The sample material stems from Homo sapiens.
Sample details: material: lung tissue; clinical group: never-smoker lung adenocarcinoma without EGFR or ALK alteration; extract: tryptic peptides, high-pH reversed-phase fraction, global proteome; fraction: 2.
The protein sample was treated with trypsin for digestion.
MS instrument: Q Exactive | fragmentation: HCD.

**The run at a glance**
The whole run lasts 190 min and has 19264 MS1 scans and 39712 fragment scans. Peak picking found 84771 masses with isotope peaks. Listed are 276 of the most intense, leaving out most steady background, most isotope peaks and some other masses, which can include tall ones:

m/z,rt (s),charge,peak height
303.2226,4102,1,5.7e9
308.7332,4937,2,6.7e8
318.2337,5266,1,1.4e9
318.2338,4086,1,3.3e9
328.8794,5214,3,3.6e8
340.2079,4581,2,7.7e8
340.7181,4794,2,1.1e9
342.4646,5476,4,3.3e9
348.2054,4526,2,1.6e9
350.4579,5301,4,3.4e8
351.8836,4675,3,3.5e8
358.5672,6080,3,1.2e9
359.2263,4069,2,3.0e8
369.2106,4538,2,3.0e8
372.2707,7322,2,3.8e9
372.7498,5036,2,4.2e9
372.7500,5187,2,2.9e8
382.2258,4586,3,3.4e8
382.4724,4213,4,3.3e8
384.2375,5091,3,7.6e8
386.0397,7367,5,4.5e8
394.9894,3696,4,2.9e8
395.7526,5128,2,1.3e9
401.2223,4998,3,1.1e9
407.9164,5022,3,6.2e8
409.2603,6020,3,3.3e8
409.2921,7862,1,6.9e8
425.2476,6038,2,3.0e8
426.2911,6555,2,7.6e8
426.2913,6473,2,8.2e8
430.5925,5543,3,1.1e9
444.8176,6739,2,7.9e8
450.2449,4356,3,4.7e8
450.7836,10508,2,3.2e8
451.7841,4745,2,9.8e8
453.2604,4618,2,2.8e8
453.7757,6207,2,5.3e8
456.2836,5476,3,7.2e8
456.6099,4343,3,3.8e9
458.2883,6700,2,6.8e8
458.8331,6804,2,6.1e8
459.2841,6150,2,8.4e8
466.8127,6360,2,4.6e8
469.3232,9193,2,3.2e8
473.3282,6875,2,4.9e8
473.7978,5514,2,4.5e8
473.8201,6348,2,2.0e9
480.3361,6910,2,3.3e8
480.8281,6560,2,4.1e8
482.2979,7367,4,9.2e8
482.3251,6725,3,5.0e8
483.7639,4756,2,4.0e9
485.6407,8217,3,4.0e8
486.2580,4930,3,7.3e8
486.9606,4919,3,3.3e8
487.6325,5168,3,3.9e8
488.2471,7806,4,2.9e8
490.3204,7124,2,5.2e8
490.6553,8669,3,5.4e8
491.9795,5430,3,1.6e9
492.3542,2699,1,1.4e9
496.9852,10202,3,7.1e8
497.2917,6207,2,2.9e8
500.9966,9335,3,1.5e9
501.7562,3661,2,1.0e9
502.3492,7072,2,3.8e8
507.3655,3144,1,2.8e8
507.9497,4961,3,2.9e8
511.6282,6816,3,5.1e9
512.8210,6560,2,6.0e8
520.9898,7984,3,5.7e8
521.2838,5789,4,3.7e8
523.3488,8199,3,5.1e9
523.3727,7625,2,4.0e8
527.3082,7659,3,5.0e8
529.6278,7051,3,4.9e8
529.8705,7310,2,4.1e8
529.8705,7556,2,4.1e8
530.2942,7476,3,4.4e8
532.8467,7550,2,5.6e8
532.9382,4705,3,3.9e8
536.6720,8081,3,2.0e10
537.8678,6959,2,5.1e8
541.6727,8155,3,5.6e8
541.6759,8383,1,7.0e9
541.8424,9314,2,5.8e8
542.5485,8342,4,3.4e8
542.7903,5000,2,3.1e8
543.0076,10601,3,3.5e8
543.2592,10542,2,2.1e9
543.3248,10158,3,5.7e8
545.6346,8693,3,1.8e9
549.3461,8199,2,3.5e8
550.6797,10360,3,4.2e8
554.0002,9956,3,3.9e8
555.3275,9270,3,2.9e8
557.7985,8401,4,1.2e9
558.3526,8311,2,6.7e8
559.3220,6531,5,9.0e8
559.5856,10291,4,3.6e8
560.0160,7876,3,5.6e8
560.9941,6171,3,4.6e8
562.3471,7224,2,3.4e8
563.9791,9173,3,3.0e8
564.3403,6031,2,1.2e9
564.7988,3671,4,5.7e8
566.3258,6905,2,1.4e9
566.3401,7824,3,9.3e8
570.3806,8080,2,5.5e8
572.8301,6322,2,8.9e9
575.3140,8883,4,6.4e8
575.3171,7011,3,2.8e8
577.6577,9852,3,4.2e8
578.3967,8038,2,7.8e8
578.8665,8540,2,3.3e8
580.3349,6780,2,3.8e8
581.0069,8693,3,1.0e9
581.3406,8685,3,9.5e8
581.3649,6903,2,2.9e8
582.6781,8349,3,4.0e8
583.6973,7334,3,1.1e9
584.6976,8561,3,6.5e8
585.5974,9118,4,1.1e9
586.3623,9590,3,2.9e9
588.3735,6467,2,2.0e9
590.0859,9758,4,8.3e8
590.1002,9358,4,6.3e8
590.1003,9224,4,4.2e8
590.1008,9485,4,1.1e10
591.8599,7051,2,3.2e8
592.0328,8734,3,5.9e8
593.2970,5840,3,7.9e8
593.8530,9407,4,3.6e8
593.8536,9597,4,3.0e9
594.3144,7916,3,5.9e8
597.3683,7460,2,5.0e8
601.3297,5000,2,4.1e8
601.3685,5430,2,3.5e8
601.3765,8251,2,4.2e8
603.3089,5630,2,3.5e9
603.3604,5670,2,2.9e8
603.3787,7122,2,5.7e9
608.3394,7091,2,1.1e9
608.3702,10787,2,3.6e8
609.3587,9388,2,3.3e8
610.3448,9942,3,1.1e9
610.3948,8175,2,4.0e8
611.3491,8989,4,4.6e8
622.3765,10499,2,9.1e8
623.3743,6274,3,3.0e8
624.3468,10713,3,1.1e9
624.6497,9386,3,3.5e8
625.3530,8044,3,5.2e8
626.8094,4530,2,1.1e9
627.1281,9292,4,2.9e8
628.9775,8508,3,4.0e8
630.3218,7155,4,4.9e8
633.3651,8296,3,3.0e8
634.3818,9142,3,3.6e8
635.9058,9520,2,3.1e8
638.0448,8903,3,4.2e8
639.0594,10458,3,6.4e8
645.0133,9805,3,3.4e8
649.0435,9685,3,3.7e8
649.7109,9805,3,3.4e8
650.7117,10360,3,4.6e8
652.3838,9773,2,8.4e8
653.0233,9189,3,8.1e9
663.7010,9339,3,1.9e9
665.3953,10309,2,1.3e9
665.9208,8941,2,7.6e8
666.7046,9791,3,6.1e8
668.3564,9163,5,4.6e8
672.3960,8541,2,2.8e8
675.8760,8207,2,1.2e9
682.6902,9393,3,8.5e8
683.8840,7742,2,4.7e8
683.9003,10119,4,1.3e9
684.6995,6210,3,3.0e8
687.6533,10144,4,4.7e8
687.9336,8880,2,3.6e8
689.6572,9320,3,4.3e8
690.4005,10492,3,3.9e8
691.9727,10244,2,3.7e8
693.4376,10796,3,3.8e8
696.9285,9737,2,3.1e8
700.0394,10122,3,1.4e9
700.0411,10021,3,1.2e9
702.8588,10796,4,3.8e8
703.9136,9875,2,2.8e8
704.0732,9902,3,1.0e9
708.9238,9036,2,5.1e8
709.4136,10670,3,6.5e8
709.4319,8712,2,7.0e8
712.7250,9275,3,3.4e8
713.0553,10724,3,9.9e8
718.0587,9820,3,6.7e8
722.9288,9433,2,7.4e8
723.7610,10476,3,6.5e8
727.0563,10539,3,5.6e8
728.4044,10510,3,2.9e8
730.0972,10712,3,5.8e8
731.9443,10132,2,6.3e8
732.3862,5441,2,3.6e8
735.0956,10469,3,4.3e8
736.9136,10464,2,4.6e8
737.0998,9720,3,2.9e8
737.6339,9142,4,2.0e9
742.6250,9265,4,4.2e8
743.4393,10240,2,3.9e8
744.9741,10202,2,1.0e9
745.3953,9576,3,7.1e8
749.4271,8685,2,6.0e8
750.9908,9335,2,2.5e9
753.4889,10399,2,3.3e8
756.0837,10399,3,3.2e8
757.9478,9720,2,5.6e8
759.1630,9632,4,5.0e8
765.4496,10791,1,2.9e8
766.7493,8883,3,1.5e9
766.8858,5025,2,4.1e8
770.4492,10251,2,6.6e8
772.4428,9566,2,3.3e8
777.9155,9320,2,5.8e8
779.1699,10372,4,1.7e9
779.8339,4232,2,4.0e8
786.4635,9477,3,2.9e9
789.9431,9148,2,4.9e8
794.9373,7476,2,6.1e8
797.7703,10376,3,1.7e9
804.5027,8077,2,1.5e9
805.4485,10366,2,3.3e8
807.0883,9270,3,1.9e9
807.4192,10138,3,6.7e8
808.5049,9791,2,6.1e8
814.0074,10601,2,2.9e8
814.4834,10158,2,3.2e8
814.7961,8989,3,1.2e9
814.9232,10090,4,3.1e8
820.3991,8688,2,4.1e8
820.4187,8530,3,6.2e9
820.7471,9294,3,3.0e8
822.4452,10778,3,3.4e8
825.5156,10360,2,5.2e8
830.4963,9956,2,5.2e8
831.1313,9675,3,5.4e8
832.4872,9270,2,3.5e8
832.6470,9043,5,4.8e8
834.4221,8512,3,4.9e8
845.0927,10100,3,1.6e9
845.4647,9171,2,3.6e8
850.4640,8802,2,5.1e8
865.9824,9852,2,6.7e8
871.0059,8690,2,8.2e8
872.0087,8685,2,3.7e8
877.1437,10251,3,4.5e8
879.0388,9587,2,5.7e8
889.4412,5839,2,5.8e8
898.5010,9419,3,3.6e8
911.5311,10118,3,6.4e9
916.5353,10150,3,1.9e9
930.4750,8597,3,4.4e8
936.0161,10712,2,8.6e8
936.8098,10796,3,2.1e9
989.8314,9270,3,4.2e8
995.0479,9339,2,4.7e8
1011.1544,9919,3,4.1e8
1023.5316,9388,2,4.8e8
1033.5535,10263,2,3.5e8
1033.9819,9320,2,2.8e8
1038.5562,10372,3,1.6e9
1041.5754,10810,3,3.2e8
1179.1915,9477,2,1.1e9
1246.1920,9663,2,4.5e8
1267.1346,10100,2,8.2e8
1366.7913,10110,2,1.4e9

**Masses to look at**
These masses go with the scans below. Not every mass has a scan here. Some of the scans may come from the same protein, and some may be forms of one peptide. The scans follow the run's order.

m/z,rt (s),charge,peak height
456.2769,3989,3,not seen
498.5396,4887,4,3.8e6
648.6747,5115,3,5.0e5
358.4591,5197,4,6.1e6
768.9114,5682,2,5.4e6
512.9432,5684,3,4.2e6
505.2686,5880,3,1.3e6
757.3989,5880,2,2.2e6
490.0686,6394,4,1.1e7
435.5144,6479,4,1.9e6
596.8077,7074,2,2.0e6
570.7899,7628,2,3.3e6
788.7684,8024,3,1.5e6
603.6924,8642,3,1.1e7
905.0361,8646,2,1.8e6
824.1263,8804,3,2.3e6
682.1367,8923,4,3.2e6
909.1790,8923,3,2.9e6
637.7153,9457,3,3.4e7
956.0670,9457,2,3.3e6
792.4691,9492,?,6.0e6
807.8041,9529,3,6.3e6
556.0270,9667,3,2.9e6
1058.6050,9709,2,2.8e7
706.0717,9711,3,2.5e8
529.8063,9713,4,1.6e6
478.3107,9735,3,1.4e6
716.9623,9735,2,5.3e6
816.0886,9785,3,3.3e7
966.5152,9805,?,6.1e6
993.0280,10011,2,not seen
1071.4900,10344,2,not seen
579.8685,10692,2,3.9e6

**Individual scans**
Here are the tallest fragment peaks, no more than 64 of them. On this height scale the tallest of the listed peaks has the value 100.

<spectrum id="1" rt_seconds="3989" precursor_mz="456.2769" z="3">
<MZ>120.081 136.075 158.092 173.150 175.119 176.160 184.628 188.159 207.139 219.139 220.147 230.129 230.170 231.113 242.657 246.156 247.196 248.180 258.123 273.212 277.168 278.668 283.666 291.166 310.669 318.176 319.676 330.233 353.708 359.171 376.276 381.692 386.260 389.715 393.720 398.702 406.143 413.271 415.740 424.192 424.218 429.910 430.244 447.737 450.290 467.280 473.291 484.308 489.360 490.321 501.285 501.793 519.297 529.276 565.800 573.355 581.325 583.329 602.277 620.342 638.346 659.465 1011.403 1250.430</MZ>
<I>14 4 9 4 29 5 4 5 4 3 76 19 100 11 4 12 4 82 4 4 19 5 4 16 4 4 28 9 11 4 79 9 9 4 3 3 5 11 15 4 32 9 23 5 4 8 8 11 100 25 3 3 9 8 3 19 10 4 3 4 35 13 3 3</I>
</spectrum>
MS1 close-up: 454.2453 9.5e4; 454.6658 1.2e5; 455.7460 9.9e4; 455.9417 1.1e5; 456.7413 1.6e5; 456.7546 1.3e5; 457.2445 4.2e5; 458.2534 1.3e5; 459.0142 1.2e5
Proposed peptides: none found

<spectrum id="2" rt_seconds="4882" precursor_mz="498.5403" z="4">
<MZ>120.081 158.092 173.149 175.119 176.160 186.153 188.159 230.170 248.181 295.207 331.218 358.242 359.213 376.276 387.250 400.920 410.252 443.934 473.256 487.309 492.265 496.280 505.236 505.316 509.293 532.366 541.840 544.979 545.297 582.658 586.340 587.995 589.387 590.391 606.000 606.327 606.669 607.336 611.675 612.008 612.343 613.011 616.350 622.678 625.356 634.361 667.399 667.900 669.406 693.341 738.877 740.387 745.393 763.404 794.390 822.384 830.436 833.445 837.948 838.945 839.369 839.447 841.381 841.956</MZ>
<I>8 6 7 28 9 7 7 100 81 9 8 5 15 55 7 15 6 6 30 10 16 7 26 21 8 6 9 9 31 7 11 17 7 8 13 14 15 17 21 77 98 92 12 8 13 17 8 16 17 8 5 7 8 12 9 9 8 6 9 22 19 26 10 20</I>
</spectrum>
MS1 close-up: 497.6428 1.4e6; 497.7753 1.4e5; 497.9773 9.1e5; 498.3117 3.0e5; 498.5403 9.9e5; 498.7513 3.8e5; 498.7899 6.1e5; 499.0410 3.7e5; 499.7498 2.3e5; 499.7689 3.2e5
Proposed peptides:
1. [+229.1629]-ENLRK[+229.1629]EEEEK[+229.1629], probability 99%
Peak assignments: 376.276: y1, 505.316: y2, 634.361: y3, 763.404: y4, 625.356: y6^2+, 544.979: y9^3+, 359.213: b1, 473.256: b2, 586.340: b3, 410.252: b6^3+, 496.280: b8^3+, 487.309: y2-H2O, 616.350: y3-H2O, 745.393: y4-H2O, 541.840: b5-NH3^2+, 331.218: a1, 230.170: whole tag

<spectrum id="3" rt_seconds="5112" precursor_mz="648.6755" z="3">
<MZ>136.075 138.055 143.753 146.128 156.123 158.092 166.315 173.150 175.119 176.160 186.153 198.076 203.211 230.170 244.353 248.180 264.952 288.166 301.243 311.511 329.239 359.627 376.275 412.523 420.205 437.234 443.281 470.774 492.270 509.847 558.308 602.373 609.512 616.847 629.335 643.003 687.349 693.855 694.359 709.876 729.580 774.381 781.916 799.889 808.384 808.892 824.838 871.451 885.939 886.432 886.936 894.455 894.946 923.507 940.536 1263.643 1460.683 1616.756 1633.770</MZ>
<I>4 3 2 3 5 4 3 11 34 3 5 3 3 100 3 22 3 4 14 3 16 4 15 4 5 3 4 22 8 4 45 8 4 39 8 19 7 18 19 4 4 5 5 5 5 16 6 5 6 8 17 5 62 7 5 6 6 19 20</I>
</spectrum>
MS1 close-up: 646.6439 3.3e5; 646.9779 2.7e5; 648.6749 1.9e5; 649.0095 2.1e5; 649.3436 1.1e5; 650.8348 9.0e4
Proposed peptides:
1. [+229.1629]-VNDESTEGK[+229.1629]TSYR, probability 99%
Peak assignments: 175.119: y1, 940.536: y6, 470.774: y6^2+, 629.335: y9^2+, 693.855: y10^2+, 808.384: y12^2+, 329.239: b1, 443.281: b2, 558.308: b3, 687.349: b4, 774.381: b5, 709.876: b9^2+, 158.092: y1-NH3, 923.507: y6-NH3, 301.243: a1, 643.003: p-NH3^3+, 136.075: Y immonium, 230.170: whole tag, 694.359: y10^2+ 13C

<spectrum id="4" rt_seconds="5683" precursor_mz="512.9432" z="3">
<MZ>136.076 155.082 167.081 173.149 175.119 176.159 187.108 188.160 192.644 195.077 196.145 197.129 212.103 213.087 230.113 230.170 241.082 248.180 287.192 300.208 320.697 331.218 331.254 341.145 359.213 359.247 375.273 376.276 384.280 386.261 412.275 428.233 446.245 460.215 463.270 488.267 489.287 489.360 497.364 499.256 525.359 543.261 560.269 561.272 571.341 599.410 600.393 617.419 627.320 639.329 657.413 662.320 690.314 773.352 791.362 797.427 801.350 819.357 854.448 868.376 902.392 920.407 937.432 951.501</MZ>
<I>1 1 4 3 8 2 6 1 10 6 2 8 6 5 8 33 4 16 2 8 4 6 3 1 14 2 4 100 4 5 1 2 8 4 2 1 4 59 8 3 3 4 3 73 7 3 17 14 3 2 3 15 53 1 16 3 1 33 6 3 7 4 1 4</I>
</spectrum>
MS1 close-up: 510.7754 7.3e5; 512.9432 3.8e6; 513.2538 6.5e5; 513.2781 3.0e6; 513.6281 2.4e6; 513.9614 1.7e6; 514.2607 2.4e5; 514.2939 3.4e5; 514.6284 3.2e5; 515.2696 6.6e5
Proposed peptides:
1. [+229.1629]-ESDEETQIK[+229.1629], probability 99%
Peak assignments: 376.276: y1, 489.360: y2, 617.419: y3, 359.213: b1, 446.245: b2, 561.272: b3, 690.314: b4, 819.357: b5, 920.407: b6, 359.247: y1-NH3, 599.410: y3-H2O, 600.393: y3-NH3, 428.233: b2-H2O, 543.261: b3-H2O, 801.350: b5-H2O, 902.392: b6-H2O, 331.218: a1, 662.320: a4, 791.362: a5, 212.103: internal TQ-H2O, 230.113: internal TQ, 230.170: whole tag

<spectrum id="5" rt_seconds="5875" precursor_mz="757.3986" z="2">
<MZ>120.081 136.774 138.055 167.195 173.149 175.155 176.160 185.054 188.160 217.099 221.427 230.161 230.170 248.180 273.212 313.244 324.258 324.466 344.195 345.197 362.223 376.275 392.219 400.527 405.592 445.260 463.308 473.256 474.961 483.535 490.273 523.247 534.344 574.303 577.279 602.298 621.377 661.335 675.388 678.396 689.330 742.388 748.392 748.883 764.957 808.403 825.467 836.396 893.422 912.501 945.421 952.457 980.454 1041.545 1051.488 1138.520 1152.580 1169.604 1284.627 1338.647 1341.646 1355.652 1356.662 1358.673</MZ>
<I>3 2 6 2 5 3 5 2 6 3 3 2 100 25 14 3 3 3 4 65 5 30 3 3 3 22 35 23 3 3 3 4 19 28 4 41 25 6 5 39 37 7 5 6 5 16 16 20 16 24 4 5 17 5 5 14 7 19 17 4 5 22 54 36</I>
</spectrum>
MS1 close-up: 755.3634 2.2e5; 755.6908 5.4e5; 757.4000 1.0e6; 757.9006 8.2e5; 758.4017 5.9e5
Proposed peptides:
1. [+229.1629]-DQESFGSASK[+229.1629], probability 99%
Peak assignments: 376.275: y1, 463.308: y2, 534.344: y3, 621.377: y4, 678.396: y5, 825.467: y6, 912.501: y7, 1041.545: y8, 1169.604: y9, 345.197: b1, 473.256: b2, 602.298: b3, 689.330: b4, 836.396: b5, 893.422: b6, 980.454: b7, 1051.488: b8, 1138.520: b9, 1152.580: y9-NH3, 445.260: a2, 574.303: a3, 661.335: a4, 808.403: a5, 952.457: a7, 748.392: p-H2O^2+, 748.883: p-NH3^2+, 120.081: F immonium, 230.170: whole tag

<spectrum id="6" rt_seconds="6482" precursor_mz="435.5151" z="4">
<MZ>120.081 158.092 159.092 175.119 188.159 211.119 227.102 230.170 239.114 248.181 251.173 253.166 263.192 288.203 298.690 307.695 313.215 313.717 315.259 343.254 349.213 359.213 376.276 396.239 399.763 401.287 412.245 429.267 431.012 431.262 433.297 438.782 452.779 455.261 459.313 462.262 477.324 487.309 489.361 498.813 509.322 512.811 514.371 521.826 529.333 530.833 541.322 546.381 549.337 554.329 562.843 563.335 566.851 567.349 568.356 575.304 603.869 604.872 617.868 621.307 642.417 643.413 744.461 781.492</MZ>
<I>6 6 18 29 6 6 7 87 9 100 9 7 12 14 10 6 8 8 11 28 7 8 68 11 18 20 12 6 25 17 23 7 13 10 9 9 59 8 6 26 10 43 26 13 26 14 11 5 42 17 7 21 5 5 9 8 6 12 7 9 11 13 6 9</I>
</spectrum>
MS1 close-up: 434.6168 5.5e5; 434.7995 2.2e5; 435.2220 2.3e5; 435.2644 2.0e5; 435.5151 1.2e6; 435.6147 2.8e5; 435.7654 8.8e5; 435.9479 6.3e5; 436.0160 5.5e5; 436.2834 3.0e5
Proposed peptides:
1. [+229.1629]-LWLRPETHTK[+229.1629], probability 99%
Peak assignments: 376.276: y1, 477.324: y2, 307.695: y3^2+, 343.254: b1, 529.333: b2, 642.417: b3, 399.763: b4^2+, 512.811: b6^2+, 563.335: b7^2+, 455.261: b9^3+, 459.313: y2-H2O, 298.690: y3-H2O^2+, 349.213: y4-H2O^2+, 462.262: y6-H2O^2+, 781.492: b4-NH3, 554.329: b7-H2O^2+, 315.259: a1, 431.012: p-H2O^4+, 431.262: p-NH3^4+, 159.092: W immonium, 230.170: whole tag

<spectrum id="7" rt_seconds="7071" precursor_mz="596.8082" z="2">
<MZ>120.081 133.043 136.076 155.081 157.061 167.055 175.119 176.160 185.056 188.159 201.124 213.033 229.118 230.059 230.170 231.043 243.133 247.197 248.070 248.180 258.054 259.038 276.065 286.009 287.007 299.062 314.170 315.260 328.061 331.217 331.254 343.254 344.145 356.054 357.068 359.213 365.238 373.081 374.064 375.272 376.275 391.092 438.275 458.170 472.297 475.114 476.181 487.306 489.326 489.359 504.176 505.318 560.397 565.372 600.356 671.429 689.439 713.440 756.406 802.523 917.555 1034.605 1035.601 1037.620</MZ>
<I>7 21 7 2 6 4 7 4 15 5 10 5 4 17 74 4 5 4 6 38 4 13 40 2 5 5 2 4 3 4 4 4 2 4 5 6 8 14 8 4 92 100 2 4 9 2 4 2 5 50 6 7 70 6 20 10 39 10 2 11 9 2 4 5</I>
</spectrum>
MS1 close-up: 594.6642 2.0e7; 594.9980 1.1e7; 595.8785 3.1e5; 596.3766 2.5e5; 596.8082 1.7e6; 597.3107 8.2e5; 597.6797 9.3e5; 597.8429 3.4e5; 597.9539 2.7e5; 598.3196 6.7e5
Proposed peptides:
1. C[+57.0215]DDLEALK[+229.1629], probability 99%
Peak assignments: 376.275: y1, 489.359: y2, 560.397: y3, 689.439: y4, 802.523: y5, 917.555: y6, 276.065: b2, 391.092: b3, 504.176: b4, 671.429: y4-H2O, 258.054: b2-H2O, 373.081: b3-H2O, 133.043: a1, 248.070: a2, 476.181: a4, 201.124: internal DL-CO, 229.118: internal DL, 243.133: internal LE, 314.170: internal LEA, 344.145: internal DDL, 230.170: whole tag

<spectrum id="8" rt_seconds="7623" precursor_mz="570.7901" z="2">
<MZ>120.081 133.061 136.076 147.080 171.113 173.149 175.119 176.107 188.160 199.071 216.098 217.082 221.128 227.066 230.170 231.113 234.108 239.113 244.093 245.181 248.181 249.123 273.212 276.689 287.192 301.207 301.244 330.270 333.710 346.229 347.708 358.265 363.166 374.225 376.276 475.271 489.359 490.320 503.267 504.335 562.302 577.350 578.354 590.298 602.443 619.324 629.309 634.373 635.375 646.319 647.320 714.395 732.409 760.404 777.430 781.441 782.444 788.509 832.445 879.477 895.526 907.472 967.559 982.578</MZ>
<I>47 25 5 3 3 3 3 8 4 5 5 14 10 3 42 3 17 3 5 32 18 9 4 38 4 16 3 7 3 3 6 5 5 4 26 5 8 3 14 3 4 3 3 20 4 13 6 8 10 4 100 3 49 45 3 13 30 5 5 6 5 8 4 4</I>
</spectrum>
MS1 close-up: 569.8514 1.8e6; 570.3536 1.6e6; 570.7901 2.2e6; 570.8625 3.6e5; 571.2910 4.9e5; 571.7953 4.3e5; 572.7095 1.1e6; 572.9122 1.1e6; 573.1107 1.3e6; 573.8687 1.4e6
Proposed peptides: no confident match

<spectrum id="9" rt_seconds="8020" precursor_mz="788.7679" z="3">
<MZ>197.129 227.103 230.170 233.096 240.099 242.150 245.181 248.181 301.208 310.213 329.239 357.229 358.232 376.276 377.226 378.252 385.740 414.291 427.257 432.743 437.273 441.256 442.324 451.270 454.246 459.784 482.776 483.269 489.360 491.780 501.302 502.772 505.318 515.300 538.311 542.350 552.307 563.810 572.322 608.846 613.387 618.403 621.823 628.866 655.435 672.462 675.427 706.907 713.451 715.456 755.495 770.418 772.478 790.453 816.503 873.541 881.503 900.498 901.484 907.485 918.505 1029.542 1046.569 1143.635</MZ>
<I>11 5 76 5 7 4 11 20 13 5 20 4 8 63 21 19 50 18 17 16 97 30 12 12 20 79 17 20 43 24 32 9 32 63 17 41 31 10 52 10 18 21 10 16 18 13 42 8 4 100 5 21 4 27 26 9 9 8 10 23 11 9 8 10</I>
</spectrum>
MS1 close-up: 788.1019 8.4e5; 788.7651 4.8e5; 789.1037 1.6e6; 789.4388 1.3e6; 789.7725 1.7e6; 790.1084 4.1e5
Proposed peptides:
1. [+229.1629]-VIGNM[+15.9949]GQTMEQLTPELK[+229.1629] picked at isotope +1, probability 80%
2. [+229.1629]-VIGNMGQTM[+15.9949]EQLTPELK[+229.1629] picked at isotope +1, probability 5%
Same sequence; the site is what is uncertain.
Peak assignments (top candidate): 376.276: y1, 489.360: y2, 245.181: y2^2+, 618.403: y3, 715.456: y4, 358.232: y4^2+, 816.503: y5, 329.239: b1, 442.324: b2, 613.387: b4, 881.503: b7-CH4SO, 230.170: whole tag

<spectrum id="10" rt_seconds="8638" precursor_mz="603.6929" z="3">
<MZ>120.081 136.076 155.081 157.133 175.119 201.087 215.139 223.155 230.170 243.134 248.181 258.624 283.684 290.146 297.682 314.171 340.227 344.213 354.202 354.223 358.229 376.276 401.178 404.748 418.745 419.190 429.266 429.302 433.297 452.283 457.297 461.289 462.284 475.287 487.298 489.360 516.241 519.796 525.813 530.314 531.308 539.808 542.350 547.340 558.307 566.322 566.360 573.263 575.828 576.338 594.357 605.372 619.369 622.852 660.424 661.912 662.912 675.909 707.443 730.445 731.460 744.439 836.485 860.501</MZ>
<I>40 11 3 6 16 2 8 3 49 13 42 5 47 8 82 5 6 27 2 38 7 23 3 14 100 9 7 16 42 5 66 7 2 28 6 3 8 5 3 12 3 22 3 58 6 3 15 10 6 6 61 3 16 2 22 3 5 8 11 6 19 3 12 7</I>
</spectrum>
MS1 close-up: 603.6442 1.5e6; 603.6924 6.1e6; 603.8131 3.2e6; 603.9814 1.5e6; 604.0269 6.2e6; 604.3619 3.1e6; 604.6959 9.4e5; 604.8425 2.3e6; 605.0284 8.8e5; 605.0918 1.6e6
Proposed peptides:
1. [+229.1629]-NLHLELEALNGK[+229.1629], probability 99%
Peak assignments: 376.276: y1, 433.297: y2, 547.340: y3, 660.424: y4, 731.460: y5, 860.501: y6, 487.298: y7^2+, 344.213: b1, 457.297: b2, 594.357: b3, 297.682: b3^2+, 707.443: b4, 354.223: b4^2+, 836.485: b5, 418.745: b5^2+, 475.287: b6^2+, 539.808: b7^2+, 530.314: y3-NH3, 566.322: b8-H2O^2+, 429.302: a2, 566.360: a3, 201.087: internal EA, 215.139: internal LE-CO, 243.134: internal LE, 314.171: internal LEA, 230.170: whole tag

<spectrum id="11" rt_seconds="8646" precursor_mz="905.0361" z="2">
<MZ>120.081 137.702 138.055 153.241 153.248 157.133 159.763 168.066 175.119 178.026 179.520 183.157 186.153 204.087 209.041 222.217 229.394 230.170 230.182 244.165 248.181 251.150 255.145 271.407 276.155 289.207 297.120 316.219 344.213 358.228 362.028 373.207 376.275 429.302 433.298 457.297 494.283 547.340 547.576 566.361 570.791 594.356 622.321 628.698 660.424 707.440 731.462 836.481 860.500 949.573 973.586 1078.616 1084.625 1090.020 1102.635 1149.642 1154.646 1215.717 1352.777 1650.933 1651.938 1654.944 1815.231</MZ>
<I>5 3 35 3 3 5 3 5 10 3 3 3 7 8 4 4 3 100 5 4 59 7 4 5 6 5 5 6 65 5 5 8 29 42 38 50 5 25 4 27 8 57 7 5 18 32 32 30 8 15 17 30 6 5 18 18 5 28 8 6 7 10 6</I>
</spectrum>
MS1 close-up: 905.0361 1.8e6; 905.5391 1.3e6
The same neutral mass as scan 10, in a different charge state and at about the same time. Recurring here: that scan's b4, b5, y1, y2, y3, y4, y5 and y6.
Proposed peptides:
1. [+229.1629]-NLHLELEALNGK[+229.1629], probability 99%
Peak assignments: 376.275: y1, 433.298: y2, 547.340: y3, 660.424: y4, 731.462: y5, 860.500: y6, 973.586: y7, 1102.635: y8, 1215.717: y9, 1352.777: y10, 344.213: b1, 457.297: b2, 594.356: b3, 707.440: b4, 836.481: b5, 949.573: b6, 1078.616: b7, 1149.642: b8, 1084.625: y8-H2O, 316.219: a1, 429.302: a2, 566.361: a3, 251.150: internal LH, 230.170: whole tag

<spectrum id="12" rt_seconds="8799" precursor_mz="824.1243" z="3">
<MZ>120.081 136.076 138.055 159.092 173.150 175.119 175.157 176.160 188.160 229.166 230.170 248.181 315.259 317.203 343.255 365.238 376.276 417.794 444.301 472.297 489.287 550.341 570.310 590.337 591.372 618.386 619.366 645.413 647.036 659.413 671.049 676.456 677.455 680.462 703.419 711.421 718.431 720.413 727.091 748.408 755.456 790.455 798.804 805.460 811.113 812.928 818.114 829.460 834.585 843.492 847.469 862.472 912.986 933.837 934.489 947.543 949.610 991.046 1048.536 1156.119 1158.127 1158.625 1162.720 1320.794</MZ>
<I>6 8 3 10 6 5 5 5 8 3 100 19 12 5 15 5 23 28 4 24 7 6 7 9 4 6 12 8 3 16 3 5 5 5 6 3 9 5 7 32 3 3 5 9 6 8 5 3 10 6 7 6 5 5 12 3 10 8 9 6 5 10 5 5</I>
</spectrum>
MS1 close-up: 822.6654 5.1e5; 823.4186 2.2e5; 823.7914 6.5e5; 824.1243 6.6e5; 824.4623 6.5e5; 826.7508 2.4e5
Proposed peptides:
1. [+229.1629]-IEFEWNTGTNVDTK[+229.1629]K[+229.1629] picked at isotope +1, probability 99%
Peak assignments: 376.276: y1, 834.585: y3, 417.794: y3^2+, 949.610: y4, 1162.720: y6, 1320.794: y8, 711.421: y9^2+, 343.255: b1, 472.297: b2, 619.366: b3, 748.408: b4, 934.489: b5, 1048.536: b6, 315.259: a1, 444.301: a2, 591.372: a3, 720.413: a4, 818.114: p-NH3^3+, 120.081: F immonium, 159.092: W immonium, 230.170: whole tag

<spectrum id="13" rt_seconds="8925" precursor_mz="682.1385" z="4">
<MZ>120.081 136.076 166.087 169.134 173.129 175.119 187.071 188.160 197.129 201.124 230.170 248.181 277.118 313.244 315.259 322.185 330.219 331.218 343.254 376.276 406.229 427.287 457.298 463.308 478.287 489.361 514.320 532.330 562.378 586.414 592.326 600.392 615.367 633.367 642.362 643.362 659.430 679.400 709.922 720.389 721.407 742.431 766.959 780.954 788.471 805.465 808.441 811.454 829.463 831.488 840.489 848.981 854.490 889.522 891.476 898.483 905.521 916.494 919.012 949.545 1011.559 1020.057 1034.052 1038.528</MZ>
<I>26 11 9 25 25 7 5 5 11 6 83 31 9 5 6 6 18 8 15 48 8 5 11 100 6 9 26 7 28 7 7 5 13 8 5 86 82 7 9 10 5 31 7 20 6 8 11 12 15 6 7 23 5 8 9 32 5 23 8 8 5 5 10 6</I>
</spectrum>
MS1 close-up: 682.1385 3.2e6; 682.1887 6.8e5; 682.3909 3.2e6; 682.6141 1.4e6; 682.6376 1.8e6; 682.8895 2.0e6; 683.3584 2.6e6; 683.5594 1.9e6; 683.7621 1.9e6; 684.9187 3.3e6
Proposed peptides:
1. [+229.1629]-INGEVSSISSK[+229.1629]FETEPVSK[+229.1629], probability 99%
Peak assignments: 376.276: y1, 463.308: y2, 562.378: y3, 659.430: y4, 330.219: y4^2+, 788.471: y5, 889.522: y6, 805.465: y10^2+, 848.981: y11^2+, 905.521: y12^2+, 343.254: b1, 457.298: b2, 514.320: b3, 643.362: b4, 742.431: b5, 829.463: b6, 916.494: b7, 780.954: b11^2+, 854.490: b12^2+, 919.012: b13^2+, 1034.052: b15^2+, 811.454: b6-H2O, 898.483: b7-H2O, 315.259: a1, 615.367: a4, 169.134: internal PV-CO, 173.129: internal SI-CO, 187.071: internal GE, 197.129: internal PV, 201.124: internal SI, 277.118: internal FE, 532.330: internal SSK[+229.1629], 679.400: internal SSK[+229.1629]F, 721.407: internal SK[+229.1629]FE, 120.081: F immonium, 230.170: whole tag

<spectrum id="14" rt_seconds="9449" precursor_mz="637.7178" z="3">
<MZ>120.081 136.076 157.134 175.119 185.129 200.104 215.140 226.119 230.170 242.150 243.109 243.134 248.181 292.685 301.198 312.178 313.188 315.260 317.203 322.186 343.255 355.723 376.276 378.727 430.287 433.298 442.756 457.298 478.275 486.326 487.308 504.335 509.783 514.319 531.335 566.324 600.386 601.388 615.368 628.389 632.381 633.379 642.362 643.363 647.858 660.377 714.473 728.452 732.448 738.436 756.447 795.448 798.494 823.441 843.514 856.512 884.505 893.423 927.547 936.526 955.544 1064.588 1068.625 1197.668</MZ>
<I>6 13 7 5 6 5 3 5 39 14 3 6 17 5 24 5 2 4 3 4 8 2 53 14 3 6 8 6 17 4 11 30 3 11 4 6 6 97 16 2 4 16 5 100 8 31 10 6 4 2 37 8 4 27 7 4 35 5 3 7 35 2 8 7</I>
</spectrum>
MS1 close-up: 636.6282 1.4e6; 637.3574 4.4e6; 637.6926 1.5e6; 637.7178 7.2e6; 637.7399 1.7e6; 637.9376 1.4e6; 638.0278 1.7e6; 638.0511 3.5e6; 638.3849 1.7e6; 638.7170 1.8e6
Proposed peptides:
1. [+229.1629]-LNGEIQALELPQK[+229.1629], probability 99%
Peak assignments: 376.276: y1, 504.335: y2, 601.388: y3, 301.198: y3^2+, 714.473: y4, 843.514: y5, 343.255: b1, 457.298: b2, 514.319: b3, 643.363: b4, 756.447: b5, 884.505: b6, 955.544: b7, 1068.625: b8, 1197.668: b9, 487.308: y2-NH3, 292.685: y3-NH3^2+, 738.436: b5-H2O, 315.260: a1, 486.326: a3, 615.368: a4, 728.452: a5, 856.512: a6, 927.547: a7, 157.134: internal AL-CO, 185.129: internal AL, 200.104: internal QA, 215.140: internal EI-CO, 226.119: internal PQ, 242.150: internal IQ, 243.134: internal EI, 313.188: internal IQA, 230.170: whole tag
Looks chimeric with: [+229.1629]-SLTEYLQNVEQK[+229.1629] (3+), giving 430.287: b2, 531.335: b3, 633.379: y3, 660.377: b4, 732.448: y4, 823.441: b5, 936.526: b6, 1064.588: b7

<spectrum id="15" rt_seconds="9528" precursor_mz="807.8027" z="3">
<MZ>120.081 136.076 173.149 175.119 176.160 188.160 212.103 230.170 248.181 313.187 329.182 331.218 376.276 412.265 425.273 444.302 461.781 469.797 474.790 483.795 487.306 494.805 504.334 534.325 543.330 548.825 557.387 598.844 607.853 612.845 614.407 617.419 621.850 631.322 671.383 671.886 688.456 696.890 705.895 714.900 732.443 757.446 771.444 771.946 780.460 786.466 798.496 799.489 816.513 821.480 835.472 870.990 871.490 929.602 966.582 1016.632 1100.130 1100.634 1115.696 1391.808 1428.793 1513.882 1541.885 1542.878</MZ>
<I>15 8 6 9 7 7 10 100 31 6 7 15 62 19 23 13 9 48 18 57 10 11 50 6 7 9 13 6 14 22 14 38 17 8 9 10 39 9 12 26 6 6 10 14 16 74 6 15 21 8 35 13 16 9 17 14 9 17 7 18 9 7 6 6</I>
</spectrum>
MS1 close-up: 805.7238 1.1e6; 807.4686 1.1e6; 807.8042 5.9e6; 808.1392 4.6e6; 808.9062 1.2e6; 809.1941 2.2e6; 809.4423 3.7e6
Proposed peptides:
1. [+229.1629]-TILGTM[+15.9949]PAFEVSLQALQK[+229.1629], probability 99%
Peak assignments: 376.276: y1, 504.334: y2, 617.419: y3, 688.456: y4, 816.513: y5, 929.602: y6, 1016.632: y7, 1115.696: y8, 1391.808: y10, 780.460: y12^2+, 331.218: b1, 444.302: b2, 557.387: b3, 614.407: b4, 487.306: y2-NH3, 799.489: y5-NH3, 1541.885: y12-H2O, 1542.878: y12-NH3, 771.444: y12-H2O^2+, 771.946: y12-NH3^2+, 798.496: b6-CH4SO, 966.582: b8-CH4SO, 1428.793: b12-CH4SO, 786.466: p-CH4SO^3+, 313.187: internal LQA, 329.182: internal SLQ, 120.081: F immonium, 230.170: whole tag

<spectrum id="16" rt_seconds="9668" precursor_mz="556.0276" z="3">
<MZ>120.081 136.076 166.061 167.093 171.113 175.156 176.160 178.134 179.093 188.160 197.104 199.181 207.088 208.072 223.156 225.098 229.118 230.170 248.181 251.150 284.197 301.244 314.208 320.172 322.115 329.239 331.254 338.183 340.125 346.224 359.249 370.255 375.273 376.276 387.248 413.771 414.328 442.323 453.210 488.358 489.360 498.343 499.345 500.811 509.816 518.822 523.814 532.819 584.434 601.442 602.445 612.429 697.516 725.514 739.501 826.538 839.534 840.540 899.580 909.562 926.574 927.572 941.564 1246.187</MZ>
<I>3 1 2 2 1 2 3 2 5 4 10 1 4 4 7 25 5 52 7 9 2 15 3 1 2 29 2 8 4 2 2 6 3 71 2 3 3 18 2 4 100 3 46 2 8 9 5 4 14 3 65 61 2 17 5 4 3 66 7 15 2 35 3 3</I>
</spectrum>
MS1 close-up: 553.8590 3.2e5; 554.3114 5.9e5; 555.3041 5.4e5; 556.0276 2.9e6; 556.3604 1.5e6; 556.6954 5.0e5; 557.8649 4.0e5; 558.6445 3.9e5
Proposed peptides:
1. [+229.1629]-VLGLLDSHLIK[+229.1629], probability 99%
Peak assignments: 376.276: y1, 489.360: y2, 602.445: y3, 739.501: y4, 370.255: y4^2+, 826.538: y5, 413.771: y5^2+, 941.564: y6, 329.239: b1, 442.323: b2, 499.345: b3, 612.429: b4, 725.514: b5, 840.540: b6, 927.572: b7, 532.819: b8^2+, 359.249: y1-NH3, 584.434: y3-H2O, 518.822: y7-H2O^2+, 909.562: b7-H2O, 523.814: b8-H2O^2+, 301.244: a1, 414.328: a2, 697.516: a5, 899.580: a7, 171.113: internal LG, 197.104: internal SH-CO, 207.088: internal SH-H2O, 223.156: internal HL-CO, 225.098: internal SH, 229.118: internal LD, 251.150: internal HL, 284.197: internal LGL, 320.172: internal SHL-H2O, 322.115: internal DSH-H2O, 338.183: internal SHL, 340.125: internal DSH, 453.210: internal LDSH, 230.170: whole tag

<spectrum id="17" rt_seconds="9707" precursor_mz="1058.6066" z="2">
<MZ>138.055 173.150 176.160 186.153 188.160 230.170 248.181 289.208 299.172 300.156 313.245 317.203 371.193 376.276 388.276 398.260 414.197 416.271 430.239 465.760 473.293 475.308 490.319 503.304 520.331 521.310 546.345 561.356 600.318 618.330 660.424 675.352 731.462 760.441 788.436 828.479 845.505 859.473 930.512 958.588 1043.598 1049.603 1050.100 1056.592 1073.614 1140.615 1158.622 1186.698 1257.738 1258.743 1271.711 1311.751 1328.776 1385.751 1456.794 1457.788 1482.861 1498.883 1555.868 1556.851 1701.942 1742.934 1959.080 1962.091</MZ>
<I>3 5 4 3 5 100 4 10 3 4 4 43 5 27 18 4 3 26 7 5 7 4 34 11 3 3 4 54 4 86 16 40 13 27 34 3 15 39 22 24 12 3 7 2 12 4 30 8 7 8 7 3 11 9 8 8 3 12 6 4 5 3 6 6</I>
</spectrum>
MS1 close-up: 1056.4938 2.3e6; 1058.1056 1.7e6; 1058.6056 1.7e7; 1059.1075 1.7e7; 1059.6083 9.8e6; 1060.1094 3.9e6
Proposed peptides:
1. [+229.1629]-SVSDGIAALDLNAVANK[+229.1629], probability 99%
Peak assignments: 376.276: y1, 490.319: y2, 561.356: y3, 660.424: y4, 731.462: y5, 845.505: y6, 958.588: y7, 1073.614: y8, 1186.698: y9, 1257.738: y10, 1328.776: y11, 1498.883: y13, 317.203: b1, 416.271: b2, 503.304: b3, 618.330: b4, 675.352: b5, 788.436: b6, 859.473: b7, 930.512: b8, 1043.598: b9, 1158.622: b10, 1271.711: b11, 1385.751: b12, 1456.794: b13, 1555.868: b14, 473.293: y2-NH3, 828.479: y6-NH3, 1056.592: y8-NH3, 1311.751: y11-NH3, 398.260: b2-H2O, 600.318: b4-H2O, 1140.615: b10-H2O, 289.208: a1, 388.276: a2, 475.308: a3, 760.441: a6, 1049.603: p-H2O^2+, 1050.100: p-NH3^2+, 299.172: internal LNA, 300.156: internal ALD, 371.193: internal AALD, 414.197: internal DLNA, 230.170: whole tag, 1258.743: y10 13C, 1457.788: b13 13C

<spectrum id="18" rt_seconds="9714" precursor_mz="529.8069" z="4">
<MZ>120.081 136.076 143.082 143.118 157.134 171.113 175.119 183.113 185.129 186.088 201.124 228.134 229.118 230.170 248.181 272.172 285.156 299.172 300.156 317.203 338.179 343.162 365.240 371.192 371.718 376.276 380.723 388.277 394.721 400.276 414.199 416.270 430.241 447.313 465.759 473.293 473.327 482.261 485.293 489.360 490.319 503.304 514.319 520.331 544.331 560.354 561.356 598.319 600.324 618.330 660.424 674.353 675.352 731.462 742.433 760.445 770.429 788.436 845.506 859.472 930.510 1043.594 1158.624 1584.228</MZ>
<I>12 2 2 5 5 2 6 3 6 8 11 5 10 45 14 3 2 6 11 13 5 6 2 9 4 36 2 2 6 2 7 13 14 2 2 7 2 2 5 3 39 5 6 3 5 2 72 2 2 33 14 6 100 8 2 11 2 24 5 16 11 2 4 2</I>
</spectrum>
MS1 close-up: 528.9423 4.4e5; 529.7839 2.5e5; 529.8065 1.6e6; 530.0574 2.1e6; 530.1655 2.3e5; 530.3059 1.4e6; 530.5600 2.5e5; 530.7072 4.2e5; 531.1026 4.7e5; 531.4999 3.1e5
Same neutral mass as scan 17, at another charge and at about the same time. The peaks in common include that scan's b9, b10, y1, y2, y3, y4, y5 and y6.
Proposed peptides:
1. [+229.1629]-SVSDGIAALDLNAVANK[+229.1629], probability 99%
Peak assignments: 376.276: y1, 490.319: y2, 561.356: y3, 660.424: y4, 731.462: y5, 845.506: y6, 317.203: b1, 416.270: b2, 503.304: b3, 618.330: b4, 675.352: b5, 788.436: b6, 859.472: b7, 930.510: b8, 1043.594: b9, 1158.624: b10, 473.293: y2-NH3, 544.331: y3-NH3, 485.293: b3-H2O, 600.324: b4-H2O, 770.429: b6-H2O, 388.277: a2, 760.445: a6, 143.082: internal AA, 143.118: internal GI-CO, 157.134: internal IA-CO, 171.113: internal GI, 185.129: internal IA, 186.088: internal NA, 201.124: internal LD-CO, 228.134: internal LN, 229.118: internal LD, 285.156: internal NAV, 299.172: internal LNA, 300.156: internal ALD, 343.162: internal DLN, 371.192: internal AALD, 414.199: internal DLNA, 230.170: whole tag

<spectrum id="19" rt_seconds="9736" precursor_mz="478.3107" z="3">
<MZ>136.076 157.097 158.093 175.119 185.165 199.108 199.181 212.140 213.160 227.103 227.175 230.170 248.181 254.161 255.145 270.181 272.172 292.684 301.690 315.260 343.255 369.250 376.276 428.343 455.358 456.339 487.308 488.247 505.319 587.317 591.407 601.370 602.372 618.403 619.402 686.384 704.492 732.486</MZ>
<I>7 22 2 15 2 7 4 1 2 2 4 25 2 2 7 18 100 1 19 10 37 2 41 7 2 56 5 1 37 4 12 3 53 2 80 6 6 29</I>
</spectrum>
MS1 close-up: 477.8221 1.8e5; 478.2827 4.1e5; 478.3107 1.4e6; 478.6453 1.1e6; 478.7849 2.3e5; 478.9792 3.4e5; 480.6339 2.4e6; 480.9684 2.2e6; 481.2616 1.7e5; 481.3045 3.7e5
Proposed peptides:
1. [+229.1629]-LIYLVPEK[+229.1629], probability 99%
Peak assignments: 376.276: y1, 505.319: y2, 602.372: y3, 301.690: y3^2+, 343.255: b1, 456.339: b2, 619.402: b3, 732.486: b4, 487.308: y2-H2O, 292.684: y3-H2O^2+, 315.260: a1, 428.343: a2, 591.407: a3, 704.492: a4, 185.165: internal LV-CO, 199.108: internal PE-CO, 213.160: internal LV, 227.103: internal PE, 136.076: Y immonium, 230.170: whole tag

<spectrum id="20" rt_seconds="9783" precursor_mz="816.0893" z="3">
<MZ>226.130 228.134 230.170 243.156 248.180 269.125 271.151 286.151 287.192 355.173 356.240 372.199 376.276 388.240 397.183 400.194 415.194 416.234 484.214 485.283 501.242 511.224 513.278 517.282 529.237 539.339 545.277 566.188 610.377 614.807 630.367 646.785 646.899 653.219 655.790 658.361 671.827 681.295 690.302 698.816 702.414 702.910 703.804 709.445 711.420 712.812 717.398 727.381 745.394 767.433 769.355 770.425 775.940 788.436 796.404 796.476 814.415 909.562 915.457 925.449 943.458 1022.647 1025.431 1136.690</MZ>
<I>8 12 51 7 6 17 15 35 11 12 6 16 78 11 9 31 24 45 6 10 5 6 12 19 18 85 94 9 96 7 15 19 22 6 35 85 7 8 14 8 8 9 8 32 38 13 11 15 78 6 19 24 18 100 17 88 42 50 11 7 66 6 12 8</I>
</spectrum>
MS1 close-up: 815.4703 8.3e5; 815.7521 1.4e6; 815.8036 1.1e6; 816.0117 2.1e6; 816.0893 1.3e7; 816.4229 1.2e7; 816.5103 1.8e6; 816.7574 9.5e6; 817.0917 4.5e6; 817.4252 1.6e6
Proposed peptides:
1. [+229.1629]-GEELSC[+47.9847]EERNLLSVAYK[+229.1629], probability 90%
Peak assignments: 376.276: y1, 539.339: y2, 610.377: y3, 709.445: y4, 796.476: y5, 909.562: y6, 1022.647: y7, 1136.690: y8, 646.899: y9^2+, 711.420: y10^2+, 775.940: y11^2+, 287.192: b1, 416.234: b2, 545.277: b3, 658.361: b4, 745.394: b5, 1025.431: b7, 655.790: b9^2+, 712.812: b10^2+, 769.355: b11^2+, 702.414: y10-H2O^2+, 702.910: y10-NH3^2+, 767.433: y11-NH3^2+, 727.381: b5-H2O, 646.785: b9-H2O^2+, 703.804: b10-H2O^2+, 388.240: a2, 517.282: a3, 630.367: a4, 717.398: a5, 228.134: internal NL, 243.156: internal RN-CO, 271.151: internal RN, 286.151: internal ER, 397.183: internal EER-H2O, 400.194: internal ERN, 415.194: internal EER, 513.278: internal ERNL, 529.237: internal EERN, 566.188: internal C[+47.9847]EER, 230.170: whole tag

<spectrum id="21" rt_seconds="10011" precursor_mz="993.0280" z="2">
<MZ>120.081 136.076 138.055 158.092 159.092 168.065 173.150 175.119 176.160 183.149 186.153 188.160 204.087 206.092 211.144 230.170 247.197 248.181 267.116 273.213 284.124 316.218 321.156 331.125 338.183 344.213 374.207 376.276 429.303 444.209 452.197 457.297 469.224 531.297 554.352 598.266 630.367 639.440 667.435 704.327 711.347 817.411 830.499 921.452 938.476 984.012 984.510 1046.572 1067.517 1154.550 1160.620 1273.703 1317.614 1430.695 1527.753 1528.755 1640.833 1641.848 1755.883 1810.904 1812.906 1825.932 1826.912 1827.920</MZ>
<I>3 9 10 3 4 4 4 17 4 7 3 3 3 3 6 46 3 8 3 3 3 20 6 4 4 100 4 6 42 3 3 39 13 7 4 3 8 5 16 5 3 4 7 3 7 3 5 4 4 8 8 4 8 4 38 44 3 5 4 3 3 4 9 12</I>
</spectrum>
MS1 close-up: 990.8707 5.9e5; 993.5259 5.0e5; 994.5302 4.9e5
Proposed peptides: none found

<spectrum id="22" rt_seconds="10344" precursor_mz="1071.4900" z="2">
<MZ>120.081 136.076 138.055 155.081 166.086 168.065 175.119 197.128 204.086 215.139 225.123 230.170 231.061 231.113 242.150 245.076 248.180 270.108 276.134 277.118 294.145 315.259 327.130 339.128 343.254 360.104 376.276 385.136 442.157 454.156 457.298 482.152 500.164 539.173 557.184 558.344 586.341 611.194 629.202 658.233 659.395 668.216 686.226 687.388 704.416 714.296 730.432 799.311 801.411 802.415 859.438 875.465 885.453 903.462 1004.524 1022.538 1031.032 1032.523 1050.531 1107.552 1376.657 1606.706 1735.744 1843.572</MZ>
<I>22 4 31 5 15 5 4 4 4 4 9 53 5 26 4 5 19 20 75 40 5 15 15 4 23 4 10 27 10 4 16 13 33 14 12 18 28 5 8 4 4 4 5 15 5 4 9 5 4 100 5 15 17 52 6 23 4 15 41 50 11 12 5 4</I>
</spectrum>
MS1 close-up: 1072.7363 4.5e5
Proposed peptides:
1. [+229.1629]-INETDTFGPGDDDEIQF, probability 99%
Peak assignments: 166.086: y1, 294.145: y2, 343.254: b1, 457.298: b2, 586.341: b3, 687.388: b4, 802.415: b5, 903.462: b6, 1050.531: b7, 1107.552: b8, 1376.657: b11, 1606.706: b13, 1735.744: b14, 276.134: y2-H2O, 277.118: y2-NH3, 885.453: b6-H2O, 1032.523: b7-H2O, 315.259: a1, 558.344: a3, 659.395: a4, 875.465: a6, 1022.538: a7, 155.081: internal GP, 231.061: internal DD, 242.150: internal IQ, 245.076: internal DE, 270.108: internal PGD, 327.130: internal GPGD, 360.104: internal DDE, 385.136: internal PGDD, 500.164: internal PGDDD, 629.202: internal PGDDDE, 120.081: F immonium, 230.170: whole tag

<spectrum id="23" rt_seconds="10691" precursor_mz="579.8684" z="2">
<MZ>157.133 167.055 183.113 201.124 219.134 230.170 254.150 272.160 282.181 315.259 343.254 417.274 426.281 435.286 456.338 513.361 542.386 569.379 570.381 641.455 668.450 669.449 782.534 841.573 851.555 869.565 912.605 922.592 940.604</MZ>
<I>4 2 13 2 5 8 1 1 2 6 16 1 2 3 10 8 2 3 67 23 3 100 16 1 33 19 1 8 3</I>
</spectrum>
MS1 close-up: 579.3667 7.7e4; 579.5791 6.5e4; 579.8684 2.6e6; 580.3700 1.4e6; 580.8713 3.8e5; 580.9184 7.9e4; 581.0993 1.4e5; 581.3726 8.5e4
Proposed peptides:
1. [+229.1629]-ILGGVISAIS, probability 99%
Peak assignments: 219.134: y2, 343.254: b1, 456.338: b2, 513.361: b3, 570.381: b4, 669.449: b5, 782.534: b6, 869.565: b7, 940.604: b8, 201.124: y2-H2O, 272.160: y3-H2O, 851.555: b7-H2O, 922.592: b8-H2O, 315.259: a1, 542.386: a4, 641.455: a5, 841.573: a7, 912.605: a8, 230.170: whole tag

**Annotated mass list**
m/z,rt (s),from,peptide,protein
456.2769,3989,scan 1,unassigned,-
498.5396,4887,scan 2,[+229.1629]-ENLRK[+229.1629]EEEEK[+229.1629],ITSN2
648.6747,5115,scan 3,[+229.1629]-VNDESTEGK[+229.1629]TSYR,APOB
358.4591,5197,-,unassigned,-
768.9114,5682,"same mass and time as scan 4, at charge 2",[+229.1629]-ESDEETQIK[+229.1629],APOB
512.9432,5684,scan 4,[+229.1629]-ESDEETQIK[+229.1629],APOB
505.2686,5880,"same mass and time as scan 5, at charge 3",[+229.1629]-DQESFGSASK[+229.1629],ITSN2
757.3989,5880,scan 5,[+229.1629]-DQESFGSASK[+229.1629],ITSN2
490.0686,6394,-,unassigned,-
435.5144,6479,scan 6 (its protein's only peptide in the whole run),[+229.1629]-LWLRPETHTK[+229.1629],ZNF24 (rests on one peptide)
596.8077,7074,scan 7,C[+57.0215]DDLEALK[+229.1629],ITGB1
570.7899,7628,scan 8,unassigned,-
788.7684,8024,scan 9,[+229.1629]-VIGNM[+15.9949]GQTMEQLTPELK[+229.1629] picked at isotope +1 (site uncertain),APOB
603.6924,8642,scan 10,[+229.1629]-NLHLELEALNGK[+229.1629],ITSN2
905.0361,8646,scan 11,[+229.1629]-NLHLELEALNGK[+229.1629],ITSN2
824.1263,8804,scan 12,[+229.1629]-IEFEWNTGTNVDTK[+229.1629]K[+229.1629] picked at isotope +1,APOB
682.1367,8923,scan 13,[+229.1629]-INGEVSSISSK[+229.1629]FETEPVSK[+229.1629],CD2AP
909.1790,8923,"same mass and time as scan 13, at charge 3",[+229.1629]-INGEVSSISSK[+229.1629]FETEPVSK[+229.1629],CD2AP
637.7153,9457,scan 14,[+229.1629]-LNGEIQALELPQK[+229.1629],APOB
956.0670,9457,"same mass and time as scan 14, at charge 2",[+229.1629]-LNGEIQALELPQK[+229.1629],APOB
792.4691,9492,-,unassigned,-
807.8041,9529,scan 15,[+229.1629]-TILGTM[+15.9949]PAFEVSLQALQK[+229.1629],APOB
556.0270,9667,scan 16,[+229.1629]-VLGLLDSHLIK[+229.1629],SFN
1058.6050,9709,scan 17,[+229.1629]-SVSDGIAALDLNAVANK[+229.1629],APOB
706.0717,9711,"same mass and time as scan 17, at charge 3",[+229.1629]-SVSDGIAALDLNAVANK[+229.1629],APOB
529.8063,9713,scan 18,[+229.1629]-SVSDGIAALDLNAVANK[+229.1629],APOB
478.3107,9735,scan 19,[+229.1629]-LIYLVPEK[+229.1629],ITSN2
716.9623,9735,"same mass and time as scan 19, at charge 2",[+229.1629]-LIYLVPEK[+229.1629],ITSN2
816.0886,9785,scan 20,[+229.1629]-GEELSC[+47.9847]EERNLLSVAYK[+229.1629],SFN
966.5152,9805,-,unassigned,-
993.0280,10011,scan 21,unassigned,-
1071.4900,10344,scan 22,[+229.1629]-INETDTFGPGDDDEIQF,EIF1AY (or a close relative)
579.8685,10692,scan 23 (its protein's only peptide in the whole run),[+229.1629]-ILGGVISAIS,CAPNS1 (rests on one peptide)

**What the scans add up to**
- Scans 2, 5, 10, 11 and 19: 4 peptides of Intersectin-2 (ITSN2, Q9NZM3). These scans cover residues 490-501, 551-558, 706-715 and 1038-1047 of its 1697 residues.
- Scans 3, 4, 9, 12, 14, 15, 17 and 18: 7 peptides of Apolipoprotein B-100 (APOB, P04114). These scans cover residues 491-507, 1079-1091, 1174-1188, 2450-2462, 2592-2609, 3830-3846 and 4047-4055 of its 4563 residues.
- Scans 16 and 20: 2 peptides of 14-3-3 protein sigma (SFN, P31947). These scans cover residues 33-49 and 99-109 of its 248 residues.